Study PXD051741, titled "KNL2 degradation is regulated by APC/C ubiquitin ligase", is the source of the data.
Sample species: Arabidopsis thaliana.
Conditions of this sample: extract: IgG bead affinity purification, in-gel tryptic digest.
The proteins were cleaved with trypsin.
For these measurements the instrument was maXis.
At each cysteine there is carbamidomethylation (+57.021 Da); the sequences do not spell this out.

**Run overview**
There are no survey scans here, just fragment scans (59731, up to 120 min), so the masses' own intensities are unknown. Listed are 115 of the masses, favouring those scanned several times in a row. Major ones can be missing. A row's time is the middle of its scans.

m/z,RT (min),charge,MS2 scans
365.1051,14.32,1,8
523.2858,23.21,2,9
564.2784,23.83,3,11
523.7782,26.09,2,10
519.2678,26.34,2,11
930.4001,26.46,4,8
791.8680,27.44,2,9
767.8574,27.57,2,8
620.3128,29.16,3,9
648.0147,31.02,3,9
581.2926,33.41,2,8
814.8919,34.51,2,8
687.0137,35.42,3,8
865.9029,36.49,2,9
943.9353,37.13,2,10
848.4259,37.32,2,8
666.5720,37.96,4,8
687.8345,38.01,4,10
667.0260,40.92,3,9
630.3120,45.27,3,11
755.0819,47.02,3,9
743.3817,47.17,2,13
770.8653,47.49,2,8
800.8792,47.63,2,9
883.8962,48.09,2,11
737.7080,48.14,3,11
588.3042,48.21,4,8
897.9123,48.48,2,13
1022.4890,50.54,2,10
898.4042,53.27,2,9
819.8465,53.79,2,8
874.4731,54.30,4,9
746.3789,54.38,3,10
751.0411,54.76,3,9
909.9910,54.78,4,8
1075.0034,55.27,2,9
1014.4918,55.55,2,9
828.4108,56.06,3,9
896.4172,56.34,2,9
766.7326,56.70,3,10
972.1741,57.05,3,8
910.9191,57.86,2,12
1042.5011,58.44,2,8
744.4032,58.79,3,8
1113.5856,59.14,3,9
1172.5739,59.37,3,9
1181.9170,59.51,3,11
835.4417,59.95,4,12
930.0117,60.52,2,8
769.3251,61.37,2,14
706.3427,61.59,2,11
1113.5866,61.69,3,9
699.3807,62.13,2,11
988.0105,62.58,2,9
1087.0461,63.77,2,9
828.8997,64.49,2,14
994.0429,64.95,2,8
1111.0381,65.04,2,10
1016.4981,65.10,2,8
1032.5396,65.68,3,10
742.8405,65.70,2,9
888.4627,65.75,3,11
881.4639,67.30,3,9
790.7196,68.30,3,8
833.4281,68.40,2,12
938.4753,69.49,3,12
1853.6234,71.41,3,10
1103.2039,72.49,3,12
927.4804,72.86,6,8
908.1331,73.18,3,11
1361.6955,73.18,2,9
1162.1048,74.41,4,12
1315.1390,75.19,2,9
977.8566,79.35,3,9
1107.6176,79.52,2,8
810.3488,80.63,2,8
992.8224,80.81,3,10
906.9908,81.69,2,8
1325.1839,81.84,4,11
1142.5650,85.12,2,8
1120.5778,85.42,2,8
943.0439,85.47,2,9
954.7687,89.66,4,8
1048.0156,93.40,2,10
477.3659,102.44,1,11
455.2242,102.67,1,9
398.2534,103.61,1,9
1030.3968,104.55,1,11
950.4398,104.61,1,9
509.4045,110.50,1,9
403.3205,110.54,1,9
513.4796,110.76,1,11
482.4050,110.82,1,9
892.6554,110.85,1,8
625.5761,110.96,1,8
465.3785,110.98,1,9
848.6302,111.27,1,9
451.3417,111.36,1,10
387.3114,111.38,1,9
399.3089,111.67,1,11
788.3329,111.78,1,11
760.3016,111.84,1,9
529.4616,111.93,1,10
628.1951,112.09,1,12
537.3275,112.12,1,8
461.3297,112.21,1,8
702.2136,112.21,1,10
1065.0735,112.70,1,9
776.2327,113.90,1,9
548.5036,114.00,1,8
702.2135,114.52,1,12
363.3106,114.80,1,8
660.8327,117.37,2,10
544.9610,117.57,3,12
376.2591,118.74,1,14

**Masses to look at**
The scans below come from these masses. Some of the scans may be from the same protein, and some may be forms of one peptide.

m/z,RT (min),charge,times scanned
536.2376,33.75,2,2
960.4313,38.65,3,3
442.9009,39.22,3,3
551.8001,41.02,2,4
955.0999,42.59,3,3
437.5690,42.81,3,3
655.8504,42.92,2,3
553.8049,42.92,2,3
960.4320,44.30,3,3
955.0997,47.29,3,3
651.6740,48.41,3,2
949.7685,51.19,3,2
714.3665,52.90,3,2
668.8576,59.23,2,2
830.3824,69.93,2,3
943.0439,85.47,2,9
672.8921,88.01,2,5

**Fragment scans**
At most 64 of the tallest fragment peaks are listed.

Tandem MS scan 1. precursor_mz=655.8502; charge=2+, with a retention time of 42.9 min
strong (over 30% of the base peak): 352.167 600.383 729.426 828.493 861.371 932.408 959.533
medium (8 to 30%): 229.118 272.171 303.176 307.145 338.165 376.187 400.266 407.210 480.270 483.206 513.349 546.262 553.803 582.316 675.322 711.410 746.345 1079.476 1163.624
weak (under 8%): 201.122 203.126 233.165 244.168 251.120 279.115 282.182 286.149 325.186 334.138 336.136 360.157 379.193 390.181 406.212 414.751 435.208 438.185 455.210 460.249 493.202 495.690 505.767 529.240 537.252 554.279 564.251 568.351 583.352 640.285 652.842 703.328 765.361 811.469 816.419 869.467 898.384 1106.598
Fragment matches: 272.17 [y2+ +PR], 400.27 [y3+ +K], 513.35 [y4+ +L], 600.38 [y5+ +S], 729.43 [y6+ +E], 828.49 [y7+ +V], 414.75 [y7++], 959.53 [y8+ +M], 480.27 [y8++], 1106.60 [y9+ +F], 553.80 [y9++], 1163.62 [y10+ +G], 582.32 [y10++], 352.17 [b3+ +FGF], 483.21 [b4+ +M], 583.35 [y5-NH3+], 711.41 [y6-H2O+], 811.47 [y7-NH3+], 455.21 [a4+], 201.12 [internal-SL], 251.12 [internal-FM-CO], 279.12 [internal-FM], 336.14 [internal-GFM], 360.16 [internal-MVE], 435.21 [internal-GFMV]
Top candidate: FGFMVESLKPR
Confidence: 99%
Further peaks fit a co-eluting peptide: DLFADAEQDQR, 2+, precursor 654.30. Ions: 229.12 [b2+], 303.18 [y2+], 376.19 [b3+], 546.26 [y4+], 746.35 [y6+], 861.37 [y7+], 932.41 [y8+], 1079.48 [y9+]

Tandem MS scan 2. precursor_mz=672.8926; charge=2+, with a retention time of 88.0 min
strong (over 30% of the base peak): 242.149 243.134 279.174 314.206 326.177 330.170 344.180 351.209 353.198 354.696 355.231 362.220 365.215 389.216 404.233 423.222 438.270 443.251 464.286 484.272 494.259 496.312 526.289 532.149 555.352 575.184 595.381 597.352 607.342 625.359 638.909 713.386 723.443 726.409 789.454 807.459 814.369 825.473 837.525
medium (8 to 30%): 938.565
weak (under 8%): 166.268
Fragment matches: 279.17 [y2+ +LF], 243.13 [b2+ +EL], 344.18 [b3+ +T], 625.36 [b6+ +PAI], 726.41 [b7+ +T], 825.47 [b8+ +V], 938.57 [b9+ +L], 326.18 [b3-H2O+], 423.22 [b4-H2O+], 494.26 [b5-H2O+], 607.34 [b6-H2O+], 807.46 [b8-H2O+], 595.38 [internal-PAITVL]
Top candidate: ELTPAITVLQLF
Confidence: 99%

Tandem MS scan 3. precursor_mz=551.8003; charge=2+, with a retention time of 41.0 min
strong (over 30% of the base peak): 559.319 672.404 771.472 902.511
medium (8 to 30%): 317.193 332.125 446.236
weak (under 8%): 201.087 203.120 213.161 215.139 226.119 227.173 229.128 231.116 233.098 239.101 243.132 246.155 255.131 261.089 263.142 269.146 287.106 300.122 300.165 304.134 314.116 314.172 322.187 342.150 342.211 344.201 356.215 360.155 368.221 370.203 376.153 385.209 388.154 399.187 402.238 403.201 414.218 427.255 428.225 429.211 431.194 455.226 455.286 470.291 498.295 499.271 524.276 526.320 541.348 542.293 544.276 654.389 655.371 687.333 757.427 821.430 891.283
Fragment matches: 246.16 [y2+ +AR], 317.19 [y3+ +A], 446.24 [y4+ +E], 559.32 [y5+ +L], 672.40 [y6+ +I], 771.47 [y7+ +V], 902.51 [y8+ +M], 201.09 [b2+ +AE], 332.13 [b3+ +M], 431.19 [b4+ +V], 544.28 [b5+ +I], 229.13 [y2-NH3+], 300.17 [y3-NH3+], 428.23 [y4-H2O+], 429.21 [y4-NH3+], 542.29 [y5-NH3+], 654.39 [y6-H2O+], 655.37 [y6-NH3+], 314.12 [b3-H2O+], 304.13 [a3+], 403.20 [a4+], 203.12 [internal-MV-CO], 213.16 [internal-VI], 215.14 [internal-LE-CO], 227.17 [internal-IL], 231.12 [internal-MV], 243.13 [internal-LE], 261.09 [internal-EM], 314.17 [internal-LEA], 342.15 [internal-EMV-H2O], 344.20 [internal-MVI], 356.22 [internal-ILE], 360.16 [internal-EMV], 385.21 [internal-LEAA], 427.26 [internal-ILEA], 455.29 [internal-VILE]
Top candidate: AEMVILEAAR
Confidence: 99%

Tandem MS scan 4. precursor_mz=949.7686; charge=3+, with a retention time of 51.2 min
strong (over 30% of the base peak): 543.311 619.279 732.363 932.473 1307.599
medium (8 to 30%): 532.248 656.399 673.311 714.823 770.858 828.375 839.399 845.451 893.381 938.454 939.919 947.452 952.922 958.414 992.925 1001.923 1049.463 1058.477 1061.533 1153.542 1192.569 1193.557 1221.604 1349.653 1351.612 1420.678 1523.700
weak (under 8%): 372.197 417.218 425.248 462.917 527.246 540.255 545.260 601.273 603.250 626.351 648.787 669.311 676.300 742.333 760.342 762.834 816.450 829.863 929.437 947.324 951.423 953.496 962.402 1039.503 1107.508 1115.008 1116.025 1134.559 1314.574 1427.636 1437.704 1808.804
Fragment matches: 417.22 [y3+ +QNR], 532.25 [y4+ +D], 619.28 [y5+ +S], 732.36 [y6+ +I], 845.45 [y7+ +L], 932.47 [y8+ +S], 1061.53 [y9+ +E], 1192.57 [y10+ +M], 1307.60 [y11+ +D], 1420.68 [y12+ +I], 1808.80 [y15+ +NCN], 540.26 [b5+], 839.40 [b8+ +PMA], 938.45 [b9+ +V], 1039.50 [b10+ +T], 1153.54 [b11+ +N], 1427.64 [b13+ +CN], 770.86 [b14++ +I], 828.38 [b15++ +D], 958.41 [b17++ +ME], 1001.92 [b18++ +S], 1058.48 [b19++ +L], 1115.01 [b20++ +I], 601.27 [y5-H2O+], 648.79 [b12-NH3++], 1523.70 [b14-NH3+], 992.93 [b18-H2O++], 1049.46 [b19-H2O++]
Top candidate: VAMTHPMAVTNCNIDMESLISDQNR
Confidence: 99%

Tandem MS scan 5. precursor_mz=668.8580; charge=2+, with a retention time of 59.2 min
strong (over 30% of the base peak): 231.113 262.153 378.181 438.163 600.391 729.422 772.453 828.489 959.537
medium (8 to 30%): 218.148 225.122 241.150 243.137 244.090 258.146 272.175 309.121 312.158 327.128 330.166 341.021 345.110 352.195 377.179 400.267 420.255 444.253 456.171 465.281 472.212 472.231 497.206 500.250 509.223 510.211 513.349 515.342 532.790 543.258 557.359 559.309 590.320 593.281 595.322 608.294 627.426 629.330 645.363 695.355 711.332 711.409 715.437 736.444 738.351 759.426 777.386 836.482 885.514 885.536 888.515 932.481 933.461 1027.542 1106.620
Against scan 1, the neutral mass is about 26.02 Da heavier. Recurring here: scan 1's y2+, y3+, y4+, y5+, y6+, y7+, y8+ and y9+. Moved by the same mass: scan 1's b3+ to 378.18, b4+ to 509.22.
Fragment matches: 272.18 [y2+ +PR], 400.27 [y3+ +K], 513.35 [y4+ +L], 600.39 [y5+ +S], 729.42 [y6+ +E], 828.49 [y7+ +V], 959.54 [y8+ +M], 1106.62 [y9+ +F], 231.11 [b2+ +(+26)-FG], 378.18 [b3+ +F], 509.22 [b4+ +M], 608.29 [b5+ +V], 711.41 [y6-H2O+], 312.16 [internal-ESL-H2O], 330.17 [internal-ESL]
Top candidate: (+26)-FGFMVESLKPR
Confidence: 70%

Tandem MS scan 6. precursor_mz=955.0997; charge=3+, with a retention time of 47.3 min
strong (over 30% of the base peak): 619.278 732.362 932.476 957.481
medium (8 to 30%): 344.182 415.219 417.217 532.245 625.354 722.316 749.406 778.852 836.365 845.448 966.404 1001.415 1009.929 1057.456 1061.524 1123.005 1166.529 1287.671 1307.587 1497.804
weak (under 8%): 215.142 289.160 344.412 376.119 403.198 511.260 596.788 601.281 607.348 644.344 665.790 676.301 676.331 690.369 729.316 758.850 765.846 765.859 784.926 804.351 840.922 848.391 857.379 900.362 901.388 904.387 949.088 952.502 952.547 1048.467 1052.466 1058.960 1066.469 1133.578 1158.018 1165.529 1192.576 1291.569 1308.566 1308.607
Compared with scan 4, the neutral mass is about 15.99 Da heavier. Recurring here: scan 4's y4+, y5+, y6+, y7+, y8+, y9+, y10+ and y11+. Shifted by that mass, divided by the ion's charge: that scan's b14++ to 778.85, b15++ to 836.37, b17++ to 966.40, b18++ to 1009.93, b19++ to 1066.47.
Fragment matches: 289.16 [y2+ +NR], 417.22 [y3+ +Q], 532.25 [y4+ +D], 619.28 [y5+ +S], 732.36 [y6+ +I], 845.45 [y7+ +L], 932.48 [y8+ +S], 1061.52 [y9+ +E], 1192.58 [y10+ +M], 596.79 [y10++], 1307.59 [y11+ +D], 403.20 [b4+], 722.32 [b13++], 778.85 [b14++ +I], 836.37 [b15++ +D], 966.40 [b17++ +ME], 1009.93 [b18++ +S], 1066.47 [b19++ +L], 1123.01 [b20++ +I], 1166.53 [b21++ +S], 601.28 [y5-H2O+], 758.85 [y13-H2O++], 1001.42 [b18-NH3++], 1057.46 [b19-H2O++], 1158.02 [b21-NH3++], 949.09 [precursor-H2O+++], 376.12 [internal-DME]
Top candidate: VAMTHPM(ox)AVTNCNIDMESLISDQNR
Confidence: 85%
Next best: VAM(ox)THPMAVTNCNIDMESLISDQNR (prob. 10%)

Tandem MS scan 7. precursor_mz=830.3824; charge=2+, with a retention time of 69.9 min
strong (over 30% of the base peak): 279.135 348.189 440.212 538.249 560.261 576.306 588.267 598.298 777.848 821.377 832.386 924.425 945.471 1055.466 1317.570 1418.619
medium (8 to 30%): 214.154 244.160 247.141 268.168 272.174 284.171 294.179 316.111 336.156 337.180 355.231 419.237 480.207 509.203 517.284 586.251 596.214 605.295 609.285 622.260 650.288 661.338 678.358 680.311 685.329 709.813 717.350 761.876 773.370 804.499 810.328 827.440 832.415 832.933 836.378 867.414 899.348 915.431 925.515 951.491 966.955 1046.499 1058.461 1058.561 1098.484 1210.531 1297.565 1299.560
Fragment matches: 294.18 [y2+ +FK], 538.25 [y4+ +DE], 609.29 [y5+ +A], 924.43 [y8+ +SDI], 1055.47 [y9+ +M], 1317.57 [y11+ +N(deam)F], 1418.62 [y12+ +T], 709.81 [y12++], 605.30 [b5+], 1299.56 [y11-H2O+], 650.29 [y11-H2O++], 440.21 [b4-H2O+], 588.27 [b5-NH3+], 214.15 [a2+], 821.38 [precursor-H2O++], 316.11 [internal-ADE]
Top candidate: QITN(deam)FMSDIADEFK
Confidence: 98%

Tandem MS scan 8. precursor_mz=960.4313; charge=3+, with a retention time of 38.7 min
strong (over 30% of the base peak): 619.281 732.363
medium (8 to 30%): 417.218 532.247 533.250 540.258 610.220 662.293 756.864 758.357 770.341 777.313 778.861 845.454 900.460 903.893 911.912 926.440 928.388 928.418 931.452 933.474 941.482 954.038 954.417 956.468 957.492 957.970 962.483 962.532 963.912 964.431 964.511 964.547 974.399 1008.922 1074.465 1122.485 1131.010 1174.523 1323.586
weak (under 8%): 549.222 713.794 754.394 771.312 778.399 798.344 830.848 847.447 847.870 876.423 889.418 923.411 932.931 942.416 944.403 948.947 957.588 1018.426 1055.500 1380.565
Against scan 6, this peptide measures about 15.99 Da heavier. Shared peaks include scan 6's b14++, y3+, y4+, y5+, y6+ and y7+. Moved by the same mass, divided by the ion's charge: that scan's b17++ to 974.40, b19++ to 1074.47, b20++ to 1131.01, b21++ to 1174.52, y11+ to 1323.59.
Fragment matches: 417.22 [y3+ +QNR], 532.25 [y4+ +D], 619.28 [y5+ +S], 732.36 [y6+ +I], 845.45 [y7+ +L], 1323.59 [y11+], 662.29 [y11++], 540.26 [b5+], 1055.50 [b10+], 778.86 [b14++], 974.40 [b17++ +DM(ox)E], 1074.47 [b19++ +SL], 1131.01 [b20++ +I], 1174.52 [b21++ +S], 903.89 [y15-H2O++], 713.79 [b13-NH3++], 770.34 [b14-NH3++], 1008.92 [b18-H2O++], 1122.49 [b20-NH3++], 954.42 [precursor-H2O+++]
Top candidate: VAMTHPM(ox)AVTNCNIDM(ox)ESLISDQNR
Confidence: 80%
Next best: VAM(ox)THPMAVTNCNIDM(ox)ESLISDQNR (prob. 5%)

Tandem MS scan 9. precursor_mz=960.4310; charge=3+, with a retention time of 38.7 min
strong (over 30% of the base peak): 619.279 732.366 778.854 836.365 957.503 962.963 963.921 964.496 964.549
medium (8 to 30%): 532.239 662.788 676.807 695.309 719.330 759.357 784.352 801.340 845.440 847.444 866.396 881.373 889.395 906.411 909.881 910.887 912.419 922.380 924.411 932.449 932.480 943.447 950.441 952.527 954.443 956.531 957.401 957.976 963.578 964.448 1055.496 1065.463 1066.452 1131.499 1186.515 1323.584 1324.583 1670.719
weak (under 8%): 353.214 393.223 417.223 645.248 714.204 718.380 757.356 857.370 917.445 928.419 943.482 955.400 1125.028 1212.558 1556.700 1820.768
Compared with scan 6, this peptide measures about 15.99 Da heavier. The peaks in common include that scan's b14++, b15++, y3+, y4+, y5+, y6+, y7+ and y8+. Moved by the same mass: that scan's y11+ to 1323.58.
Fragment matches: 417.22 [y3+ +QNR], 532.24 [y4+ +D], 619.28 [y5+ +S], 732.37 [y6+ +I], 845.44 [y7+ +L], 932.48 [y8+ +S], 1323.58 [y11+ +DM(ox)E], 784.35 [b7+], 954.44 [b9+ +AV], 1055.50 [b10+ +T], 1556.70 [b14+], 778.85 [b14++], 836.37 [b15++ +D], 909.88 [b16++ +M(ox)], 1065.46 [b19-H2O++], 1324.58 [y11+ 13C]
Top candidate: VAMTHPM(ox)AVTNCNIDM(ox)ESLISDQNR
Confidence: 55%
Next best: VAM(ox)THPMAVTNCNIDM(ox)ESLISDQNR (prob. 40%)

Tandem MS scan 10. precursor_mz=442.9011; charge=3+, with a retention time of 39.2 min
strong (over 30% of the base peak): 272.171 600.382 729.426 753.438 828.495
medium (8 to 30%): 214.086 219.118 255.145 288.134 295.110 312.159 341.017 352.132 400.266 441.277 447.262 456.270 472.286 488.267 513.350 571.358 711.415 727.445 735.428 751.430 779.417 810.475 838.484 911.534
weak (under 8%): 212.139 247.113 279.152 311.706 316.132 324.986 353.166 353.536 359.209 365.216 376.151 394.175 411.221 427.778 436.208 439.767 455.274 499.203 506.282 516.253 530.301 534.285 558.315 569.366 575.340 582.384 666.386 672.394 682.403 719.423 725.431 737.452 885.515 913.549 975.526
Relative to scan 1, the neutral mass is about 16.00 Da heavier. Recurring here: scan 1's y2+, y3+, y4+, y5+, y6+ and y7+. Moved by the same mass, divided by the ion's charge: that scan's b4+ to 499.20, y8+ to 975.53, y8++ to 488.27.
Fragment matches: 272.17 [y2+ +PR], 400.27 [y3+ +K], 513.35 [y4+ +L], 600.38 [y5+ +S], 729.43 [y6+ +E], 365.22 [y6++], 828.50 [y7+ +V], 975.53 [y8+ +M(ox)], 488.27 [y8++], 499.20 [b4+], 255.15 [y2-NH3+], 711.42 [y6-H2O+], 810.48 [y7-H2O+], 911.53 [y8-CH4SO+], 456.27 [y8-CH4SO++], 219.12 [internal-M(ox)V-CO], 247.11 [internal-M(ox)V], 295.11 [internal-FM(ox)], 352.13 [internal-GFM(ox)], 376.15 [internal-M(ox)VE]
Top candidate: FGFM(ox)VESLKPR
Confidence: 99%

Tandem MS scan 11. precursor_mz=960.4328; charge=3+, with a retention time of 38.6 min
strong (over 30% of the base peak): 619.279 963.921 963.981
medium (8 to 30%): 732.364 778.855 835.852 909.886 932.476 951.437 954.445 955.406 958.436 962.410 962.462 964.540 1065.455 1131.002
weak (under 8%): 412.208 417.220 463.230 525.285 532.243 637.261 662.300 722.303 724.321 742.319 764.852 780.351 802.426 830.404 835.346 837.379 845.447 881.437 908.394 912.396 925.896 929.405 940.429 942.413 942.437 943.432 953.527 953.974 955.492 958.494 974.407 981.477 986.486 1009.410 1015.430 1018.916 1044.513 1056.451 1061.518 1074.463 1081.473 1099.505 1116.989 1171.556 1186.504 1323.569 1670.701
Against scan 6, this peptide measures about 16.00 Da heavier. Recurring here: scan 6's b14++, y3+, y4+, y5+, y6+, y7+, y8+ and y9+. Shifted by that mass, divided by the ion's charge: scan 6's b17++ to 974.41, b19++ to 1074.46, b20++ to 1131.00, y11+ to 1323.57.
Fragment matches: 417.22 [y3+ +QNR], 532.24 [y4+ +D], 619.28 [y5+ +S], 732.36 [y6+ +I], 845.45 [y7+ +L], 932.48 [y8+ +S], 1061.52 [y9+ +E], 1323.57 [y11+ +DM(ox)], 662.30 [y11++], 954.45 [b9+], 722.30 [b13++], 778.86 [b14++ +I], 909.89 [b16++ +DM(ox)], 974.41 [b17++ +E], 1074.46 [b19++ +SL], 1131.00 [b20++ +I], 837.38 [b8-H2O+], 1009.41 [b18-NH3++], 1065.46 [b19-H2O++]
Top candidate: VAMTHPM(ox)AVTNCNIDM(ox)ESLISDQNR
Confidence: 50%
Next best: VAM(ox)THPMAVTNCNIDM(ox)ESLISDQNR (prob. 40%)

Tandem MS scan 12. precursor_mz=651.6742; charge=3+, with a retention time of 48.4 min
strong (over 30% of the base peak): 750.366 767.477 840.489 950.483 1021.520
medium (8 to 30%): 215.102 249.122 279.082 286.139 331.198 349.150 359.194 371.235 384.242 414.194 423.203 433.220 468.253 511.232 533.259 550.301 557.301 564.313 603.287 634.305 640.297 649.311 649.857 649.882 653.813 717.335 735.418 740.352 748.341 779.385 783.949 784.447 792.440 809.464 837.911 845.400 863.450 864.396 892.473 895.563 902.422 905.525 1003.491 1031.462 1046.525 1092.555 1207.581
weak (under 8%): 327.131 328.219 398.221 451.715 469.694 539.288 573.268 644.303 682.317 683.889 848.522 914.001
Fragment matches: 331.20 [y3+ +PSK], 533.26 [y5+ +SD], 634.31 [y6+ +T], 748.34 [y7+ +N], 845.40 [y8+ +P], 423.20 [y8++], 902.42 [y9+ +G], 451.72 [y9++], 1031.46 [y10+ +E], 809.46 [b7+], 215.10 [y4-NH3++], 414.19 [y8-H2O++], 649.31 [y13-NH3++], 735.42 [b6-NH3+], 792.44 [b7-NH3+], 905.53 [b8-NH3+], 398.22 [internal-LHF]
Top candidate: QILHFLGIEGPNTSDPSK
Confidence: 90%

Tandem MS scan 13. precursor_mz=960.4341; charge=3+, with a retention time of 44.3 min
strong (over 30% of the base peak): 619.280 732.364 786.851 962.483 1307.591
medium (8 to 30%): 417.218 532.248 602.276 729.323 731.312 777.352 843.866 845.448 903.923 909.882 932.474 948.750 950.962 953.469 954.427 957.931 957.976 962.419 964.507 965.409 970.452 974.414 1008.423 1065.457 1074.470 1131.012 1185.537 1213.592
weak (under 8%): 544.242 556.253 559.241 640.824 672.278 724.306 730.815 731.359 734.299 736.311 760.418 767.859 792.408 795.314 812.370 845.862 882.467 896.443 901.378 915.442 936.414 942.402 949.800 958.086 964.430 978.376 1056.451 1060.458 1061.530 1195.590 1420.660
Relative to scan 6, this peptide measures about 16.00 Da heavier. The peaks in common include scan 6's y3+, y4+, y5+, y6+, y7+, y8+, y9+ and y11+. Moved by the same mass, divided by the ion's charge: that scan's b14++ to 786.85, b17++ to 974.41, b19++ to 1074.47, b20++ to 1131.01.
Fragment matches: 417.22 [y3+ +QNR], 532.25 [y4+ +D], 619.28 [y5+ +S], 732.36 [y6+ +I], 845.45 [y7+ +L], 932.47 [y8+ +S], 1061.53 [y9+ +E], 1307.59 [y11+ +DM], 1420.66 [y12+ +I], 767.86 [y13++ +N], 556.25 [b5+], 970.45 [b9+], 1185.54 [b11+ +TN], 786.85 [b14++ +CNI], 909.88 [b16++ +DM], 974.41 [b17++ +E], 1074.47 [b19++ +SL], 1131.01 [b20++ +I], 915.44 [y8-NH3+], 901.38 [b16-NH3++], 965.41 [b17-H2O++], 1065.46 [b19-H2O++], 954.43 [precursor-H2O+++]
Top candidate: VAM(ox)THPM(ox)AVTNCNIDMESLISDQNR
Confidence: 99%

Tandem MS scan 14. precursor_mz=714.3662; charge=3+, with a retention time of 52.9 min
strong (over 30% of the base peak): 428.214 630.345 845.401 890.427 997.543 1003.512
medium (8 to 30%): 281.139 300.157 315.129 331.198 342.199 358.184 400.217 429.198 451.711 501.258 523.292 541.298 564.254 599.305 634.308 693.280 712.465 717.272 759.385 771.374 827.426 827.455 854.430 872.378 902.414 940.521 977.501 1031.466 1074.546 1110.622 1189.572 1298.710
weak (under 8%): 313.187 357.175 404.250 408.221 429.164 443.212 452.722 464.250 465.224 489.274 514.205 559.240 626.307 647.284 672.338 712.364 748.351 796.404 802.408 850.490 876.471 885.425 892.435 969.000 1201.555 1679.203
Against scan 12, this peptide measures about 188.08 Da heavier. Shared peaks include that scan's y3+, y6+, y7+, y8+, y9+, y9++ and y10+. Moved by the same mass: scan 12's b7+ to 997.54 (b9+ here).
Fragment matches: 331.20 [y3+ +PSK], 634.31 [y6+ +TSD], 748.35 [y7+ +N], 845.40 [y8+ +P], 902.41 [y9+ +G], 451.71 [y9++], 1031.47 [y10+ +E], 1201.56 [y12+ +GI], 827.46 [b7+], 940.52 [b8+ +L], 997.54 [b9+ +G], 1110.62 [b10+ +I], 313.19 [y3-H2O+], 428.21 [y4-H2O+], 429.20 [y4-NH3+], 564.25 [y11-NH3++], 796.40 [b15-NH3++], 300.16 [internal-GIE], 357.18 [internal-GIEG]
Top candidate: STQILHFLGIEGPNTSDPSK
Confidence: 90%

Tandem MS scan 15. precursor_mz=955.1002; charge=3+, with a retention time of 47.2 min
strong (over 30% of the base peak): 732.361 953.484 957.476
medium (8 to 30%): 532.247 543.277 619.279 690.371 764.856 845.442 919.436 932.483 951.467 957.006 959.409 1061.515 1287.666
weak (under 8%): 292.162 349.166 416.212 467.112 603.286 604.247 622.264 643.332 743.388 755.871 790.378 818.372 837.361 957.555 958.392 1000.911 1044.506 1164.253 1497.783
Fragment matches: 532.25 [y4+], 619.28 [y5+ +S], 732.36 [y6+ +I], 845.44 [y7+ +L], 932.48 [y8+ +S], 1061.52 [y9+ +E], 1044.51 [y9-NH3+], 1000.91 [b18-H2O++]
Top candidate: VAMTHPMAVTNCNIDM(ox)ESLISDQNR
Confidence: 45%
Next best: VAMTHPM(ox)AVTNCNIDMESLISDQNR (prob. 25%); VAM(ox)THPMAVTNCNIDMESLISDQNR (prob. 20%)

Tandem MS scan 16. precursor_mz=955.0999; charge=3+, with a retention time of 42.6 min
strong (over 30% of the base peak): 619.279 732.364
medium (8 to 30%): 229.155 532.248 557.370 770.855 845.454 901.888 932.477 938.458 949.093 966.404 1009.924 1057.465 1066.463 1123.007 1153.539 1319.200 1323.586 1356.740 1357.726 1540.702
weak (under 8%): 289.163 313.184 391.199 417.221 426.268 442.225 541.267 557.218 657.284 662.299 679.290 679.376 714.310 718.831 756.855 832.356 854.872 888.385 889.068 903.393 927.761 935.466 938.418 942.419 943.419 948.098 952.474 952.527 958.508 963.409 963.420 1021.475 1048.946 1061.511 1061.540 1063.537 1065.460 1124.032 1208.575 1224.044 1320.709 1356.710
Same precursor as scan 6, but 5 min earlier. A modification may sit on another residue here, which would move the fragments between the two sites. The peaks in common include that scan's y2+, y3+, y4+, y5+, y6+, y7+, y8+ and y9+.
Fragment matches: 289.16 [y2+ +NR], 417.22 [y3+ +Q], 532.25 [y4+ +D], 619.28 [y5+ +S], 732.36 [y6+ +I], 845.45 [y7+ +L], 932.48 [y8+ +S], 1061.51 [y9+ +E], 1208.58 [y10+ +M(ox)], 1323.59 [y11+ +D], 662.30 [y11++], 718.83 [y12++ +I], 963.42 [y16++], 938.46 [b9+], 1153.54 [b11+ +TN], 657.28 [b12++ +C], 714.31 [b13++ +N], 1540.70 [b14+ +I], 770.86 [b14++], 901.89 [b16++ +DM(ox)], 966.40 [b17++ +E], 1009.92 [b18++ +S], 1066.46 [b19++ +L], 1123.01 [b20++ +I], 1224.04 [b22++ +SD], 1057.47 [b19-H2O++], 949.09 [precursor-H2O+++]
Top candidate: VAMTHPMAVTNCNIDM(ox)ESLISDQNR
Confidence: 99%

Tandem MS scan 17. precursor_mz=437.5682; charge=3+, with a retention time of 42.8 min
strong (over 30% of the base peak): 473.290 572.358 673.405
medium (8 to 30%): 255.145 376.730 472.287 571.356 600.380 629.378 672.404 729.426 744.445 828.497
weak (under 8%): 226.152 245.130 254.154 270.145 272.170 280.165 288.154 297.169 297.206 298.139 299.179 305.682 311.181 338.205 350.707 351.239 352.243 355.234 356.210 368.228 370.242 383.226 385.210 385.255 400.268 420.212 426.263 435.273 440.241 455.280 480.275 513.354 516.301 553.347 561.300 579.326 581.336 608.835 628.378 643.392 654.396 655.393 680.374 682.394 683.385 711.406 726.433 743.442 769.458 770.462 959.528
Same neutral mass as scan 1, in a different charge state and at about the same time. Recurring here: that scan's y2+, y3+, y4+, y5+, y6+, y7+, y8+ and y8++.
Fragment matches: 272.17 [y2+ +PR], 400.27 [y3+ +K], 513.35 [y4+ +L], 600.38 [y5+ +S], 729.43 [y6+ +E], 828.50 [y7+ +V], 959.53 [y8+ +M], 480.28 [y8++], 255.15 [y2-NH3+], 711.41 [y6-H2O+], 356.21 [y6-H2O++]
Top candidate: FGFMVESLKPR
Confidence: 90%

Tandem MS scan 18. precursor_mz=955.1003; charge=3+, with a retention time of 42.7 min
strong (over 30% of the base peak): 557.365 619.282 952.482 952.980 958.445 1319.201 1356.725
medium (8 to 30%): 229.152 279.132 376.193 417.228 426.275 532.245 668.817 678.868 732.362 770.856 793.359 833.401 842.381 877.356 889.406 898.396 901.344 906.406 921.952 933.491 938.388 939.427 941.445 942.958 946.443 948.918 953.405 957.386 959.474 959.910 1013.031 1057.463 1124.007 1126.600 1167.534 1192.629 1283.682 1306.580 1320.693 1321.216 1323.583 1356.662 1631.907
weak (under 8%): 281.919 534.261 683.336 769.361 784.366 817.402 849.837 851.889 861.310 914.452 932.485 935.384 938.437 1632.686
Same precursor as scan 16 and at about the same time. Recurring here: scan 16's b14++, y3+, y4+, y5+, y6+, y8+ and y11+.
Fragment matches: 417.23 [y3+ +QNR], 532.25 [y4+ +D], 619.28 [y5+ +S], 732.36 [y6+ +I], 932.49 [y8+ +SL], 1323.58 [y11+ +DM(ox)E], 898.40 [y23+++], 770.86 [b14++], 914.45 [y8-H2O+], 1306.58 [y11-NH3+], 957.39 [b17-H2O++], 1057.46 [b19-H2O++]
Top candidate: VAMTHPMAVTNCNIDM(ox)ESLISDQNR
Confidence: 90%

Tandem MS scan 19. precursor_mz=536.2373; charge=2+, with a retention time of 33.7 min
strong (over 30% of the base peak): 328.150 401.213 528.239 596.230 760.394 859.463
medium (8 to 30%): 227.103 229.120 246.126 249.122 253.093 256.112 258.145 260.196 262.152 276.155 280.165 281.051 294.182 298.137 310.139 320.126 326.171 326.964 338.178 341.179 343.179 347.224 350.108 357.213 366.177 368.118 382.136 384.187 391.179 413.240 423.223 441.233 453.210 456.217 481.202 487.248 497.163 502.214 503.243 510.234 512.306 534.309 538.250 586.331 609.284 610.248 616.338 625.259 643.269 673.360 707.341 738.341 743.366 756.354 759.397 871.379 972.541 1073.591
Relative to scan 7, the neutral mass is about 588.29 Da lighter. Shared peaks include scan 7's y2+, y4+ and y5+.
Fragment matches: 294.18 [y2+ +FK], 423.22 [y3+ +E], 538.25 [y4+ +D], 609.28 [y5+ +A], 350.11 [b3+ +M(ox)SD]
Top candidate: M(ox)SDIADEFK
Confidence: 75%

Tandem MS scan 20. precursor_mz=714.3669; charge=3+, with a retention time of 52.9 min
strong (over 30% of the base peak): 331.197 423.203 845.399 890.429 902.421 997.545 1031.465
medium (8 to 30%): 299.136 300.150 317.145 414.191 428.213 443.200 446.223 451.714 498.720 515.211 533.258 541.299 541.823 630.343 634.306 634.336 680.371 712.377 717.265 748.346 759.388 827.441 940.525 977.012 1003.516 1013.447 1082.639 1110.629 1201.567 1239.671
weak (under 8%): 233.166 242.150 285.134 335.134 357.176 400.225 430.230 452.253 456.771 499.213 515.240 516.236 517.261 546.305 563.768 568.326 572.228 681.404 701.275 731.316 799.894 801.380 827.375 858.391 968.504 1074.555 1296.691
The same precursor as scan 14 and at about the same time. The peaks in common include scan 14's y3+, y6+, y7+, y8+, y9+, y9++, y10+ and y12+.
Fragment matches: 331.20 [y3+ +PSK], 446.22 [y4+ +D], 533.26 [y5+ +S], 634.31 [y6+ +T], 748.35 [y7+ +N], 845.40 [y8+ +P], 423.20 [y8++], 902.42 [y9+ +G], 451.71 [y9++], 1031.47 [y10+ +E], 516.24 [y10++], 1201.57 [y12+ +GI], 799.89 [y15++ +HFL], 977.01 [y18++ +QIL], 317.15 [b3+ +STQ], 430.23 [b4+ +I], 680.37 [b6+ +LH], 827.44 [b7+ +F], 940.53 [b8+ +L], 997.55 [b9+ +G], 1110.63 [b10+ +I], 1239.67 [b11+ +E], 1296.69 [b12+ +G], 428.21 [y4-H2O+], 515.24 [y5-H2O+], 731.32 [y7-NH3+], 443.20 [y9-NH3++], 1013.45 [y10-H2O+], 563.77 [y11-H2O++], 299.14 [b3-H2O+], 1082.64 [a10+], 242.15 [internal-QI], 285.13 [internal-HF], 357.18 [internal-GIEG], 515.21 [internal-PNTSD]
Top candidate: STQILHFLGIEGPNTSDPSK
Confidence: 99%

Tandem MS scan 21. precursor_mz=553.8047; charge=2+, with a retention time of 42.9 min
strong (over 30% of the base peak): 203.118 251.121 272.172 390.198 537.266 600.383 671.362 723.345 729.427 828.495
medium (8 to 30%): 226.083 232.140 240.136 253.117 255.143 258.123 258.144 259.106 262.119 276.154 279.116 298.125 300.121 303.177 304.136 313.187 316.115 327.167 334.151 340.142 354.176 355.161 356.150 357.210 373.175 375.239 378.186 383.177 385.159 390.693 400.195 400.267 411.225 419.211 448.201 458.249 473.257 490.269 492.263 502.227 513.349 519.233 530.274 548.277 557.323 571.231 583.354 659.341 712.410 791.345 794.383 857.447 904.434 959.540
Against scan 17, the neutral mass is about 204.09 Da lighter. Shared peaks include scan 17's y2+, y3+, y4+, y5+, y6+, y7+ and y8+.
Fragment matches: 272.17 [y2+ +PR], 400.27 [y3+ +K], 513.35 [y4+ +L], 600.38 [y5+ +S], 729.43 [y6+ +E], 828.50 [y7+ +V], 959.54 [y8+ +M], 279.12 [b2+ +FM], 378.19 [b3+ +V], 255.14 [y2-NH3+], 583.35 [y5-NH3+], 251.12 [a2+]
Top candidate: FMVESLKPR
Confidence: 99%

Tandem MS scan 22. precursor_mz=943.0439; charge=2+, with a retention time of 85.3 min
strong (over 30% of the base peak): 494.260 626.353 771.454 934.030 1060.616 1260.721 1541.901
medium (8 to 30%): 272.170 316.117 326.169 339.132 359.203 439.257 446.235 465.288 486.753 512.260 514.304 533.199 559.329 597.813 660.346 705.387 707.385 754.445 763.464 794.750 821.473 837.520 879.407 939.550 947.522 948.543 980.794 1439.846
Fragment matches: 272.17 [y2+ +PR], 359.20 [y3+ +S], 446.24 [y4+ +S], 947.52 [y8+], 1060.62 [y9+ +L], 1260.72 [y11+ +TV], 1541.90 [y14+ +PAI], 771.45 [y14++], 1439.85 [b13+], 326.17 [b3-H2O+], 494.26 [b5-H2O+], 934.03 [precursor-H2O++]
Top candidate: ELTPAITVLQLFLSSPR
Confidence: 99%

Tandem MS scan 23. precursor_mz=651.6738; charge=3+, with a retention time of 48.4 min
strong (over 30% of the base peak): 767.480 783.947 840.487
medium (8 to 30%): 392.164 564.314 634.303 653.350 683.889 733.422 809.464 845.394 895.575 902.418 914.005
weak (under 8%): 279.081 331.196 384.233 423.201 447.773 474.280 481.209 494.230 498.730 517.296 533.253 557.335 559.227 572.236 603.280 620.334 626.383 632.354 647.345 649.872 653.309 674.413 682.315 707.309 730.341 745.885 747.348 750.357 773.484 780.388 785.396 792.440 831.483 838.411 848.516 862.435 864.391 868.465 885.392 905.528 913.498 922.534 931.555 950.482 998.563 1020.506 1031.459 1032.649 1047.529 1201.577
Same precursor as scan 12 and at about the same time. Recurring here: scan 12's b7+, y3+, y5+, y6+, y8+, y8++, y9+ and y10+.
Fragment matches: 331.20 [y3+ +PSK], 533.25 [y5+ +SD], 634.30 [y6+ +T], 845.39 [y8+ +PN], 423.20 [y8++], 902.42 [y9+ +G], 1031.46 [y10+ +E], 1201.58 [y12+ +GI], 809.46 [b7+], 922.53 [b8+ +I], 730.34 [y7-H2O+], 885.39 [y9-NH3+], 474.28 [b4-H2O+], 792.44 [b7-NH3+], 905.53 [b8-NH3+], 517.30 [b9-H2O++], 745.89 [b14-NH3++]
Top candidate: QILHFLGIEGPNTSDPSK
Confidence: 90%

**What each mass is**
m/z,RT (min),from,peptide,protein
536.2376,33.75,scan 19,M(ox)SDIADEFK (uncertain),"At4g34450, if the peptide is right"
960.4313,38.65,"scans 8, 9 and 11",VAMTHPM(ox)AVTNCNIDM(ox)ESLISDQNR (site uncertain),At4g34450
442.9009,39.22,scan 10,FGFM(ox)VESLKPR,At4g34450
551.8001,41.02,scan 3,AEMVILEAAR,At4g34450
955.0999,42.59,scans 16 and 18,VAMTHPMAVTNCNIDM(ox)ESLISDQNR,At4g34450
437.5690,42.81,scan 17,FGFMVESLKPR,At4g34450
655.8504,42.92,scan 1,FGFMVESLKPR,At4g34450
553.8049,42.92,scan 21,FMVESLKPR,At4g34450
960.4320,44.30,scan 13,VAM(ox)THPM(ox)AVTNCNIDMESLISDQNR,At4g34450
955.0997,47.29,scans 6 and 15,VAMTHPM(ox)AVTNCNIDMESLISDQNR (site uncertain),At4g34450
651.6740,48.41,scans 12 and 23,QILHFLGIEGPNTSDPSK,At4g34450
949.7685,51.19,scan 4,VAMTHPMAVTNCNIDMESLISDQNR,At4g34450
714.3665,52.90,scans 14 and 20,STQILHFLGIEGPNTSDPSK,At4g34450
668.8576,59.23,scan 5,(+26)-FGFMVESLKPR (uncertain),"At4g34450, if the peptide is right"
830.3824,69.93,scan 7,QITN(deam)FMSDIADEFK,At4g34450
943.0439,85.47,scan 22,ELTPAITVLQLFLSSPR,At4g34450
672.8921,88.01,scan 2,ELTPAITVLQLF,At4g34450

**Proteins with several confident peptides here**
- Scans 1, 2, 3, 4, 6, 7, 8, 9, 10, 11, 12, 13, 14, 15, 16, 17, 18, 20, 21, 22 and 23: 9 peptides of Coatomer subunit gamma (At4g34450, Q0WW26). These scans cover residues 268-277, 289-305, 319-343, 368-381, 457-476 and 503-513 of its 886 residues. Scans 5 and 19 may belong here too.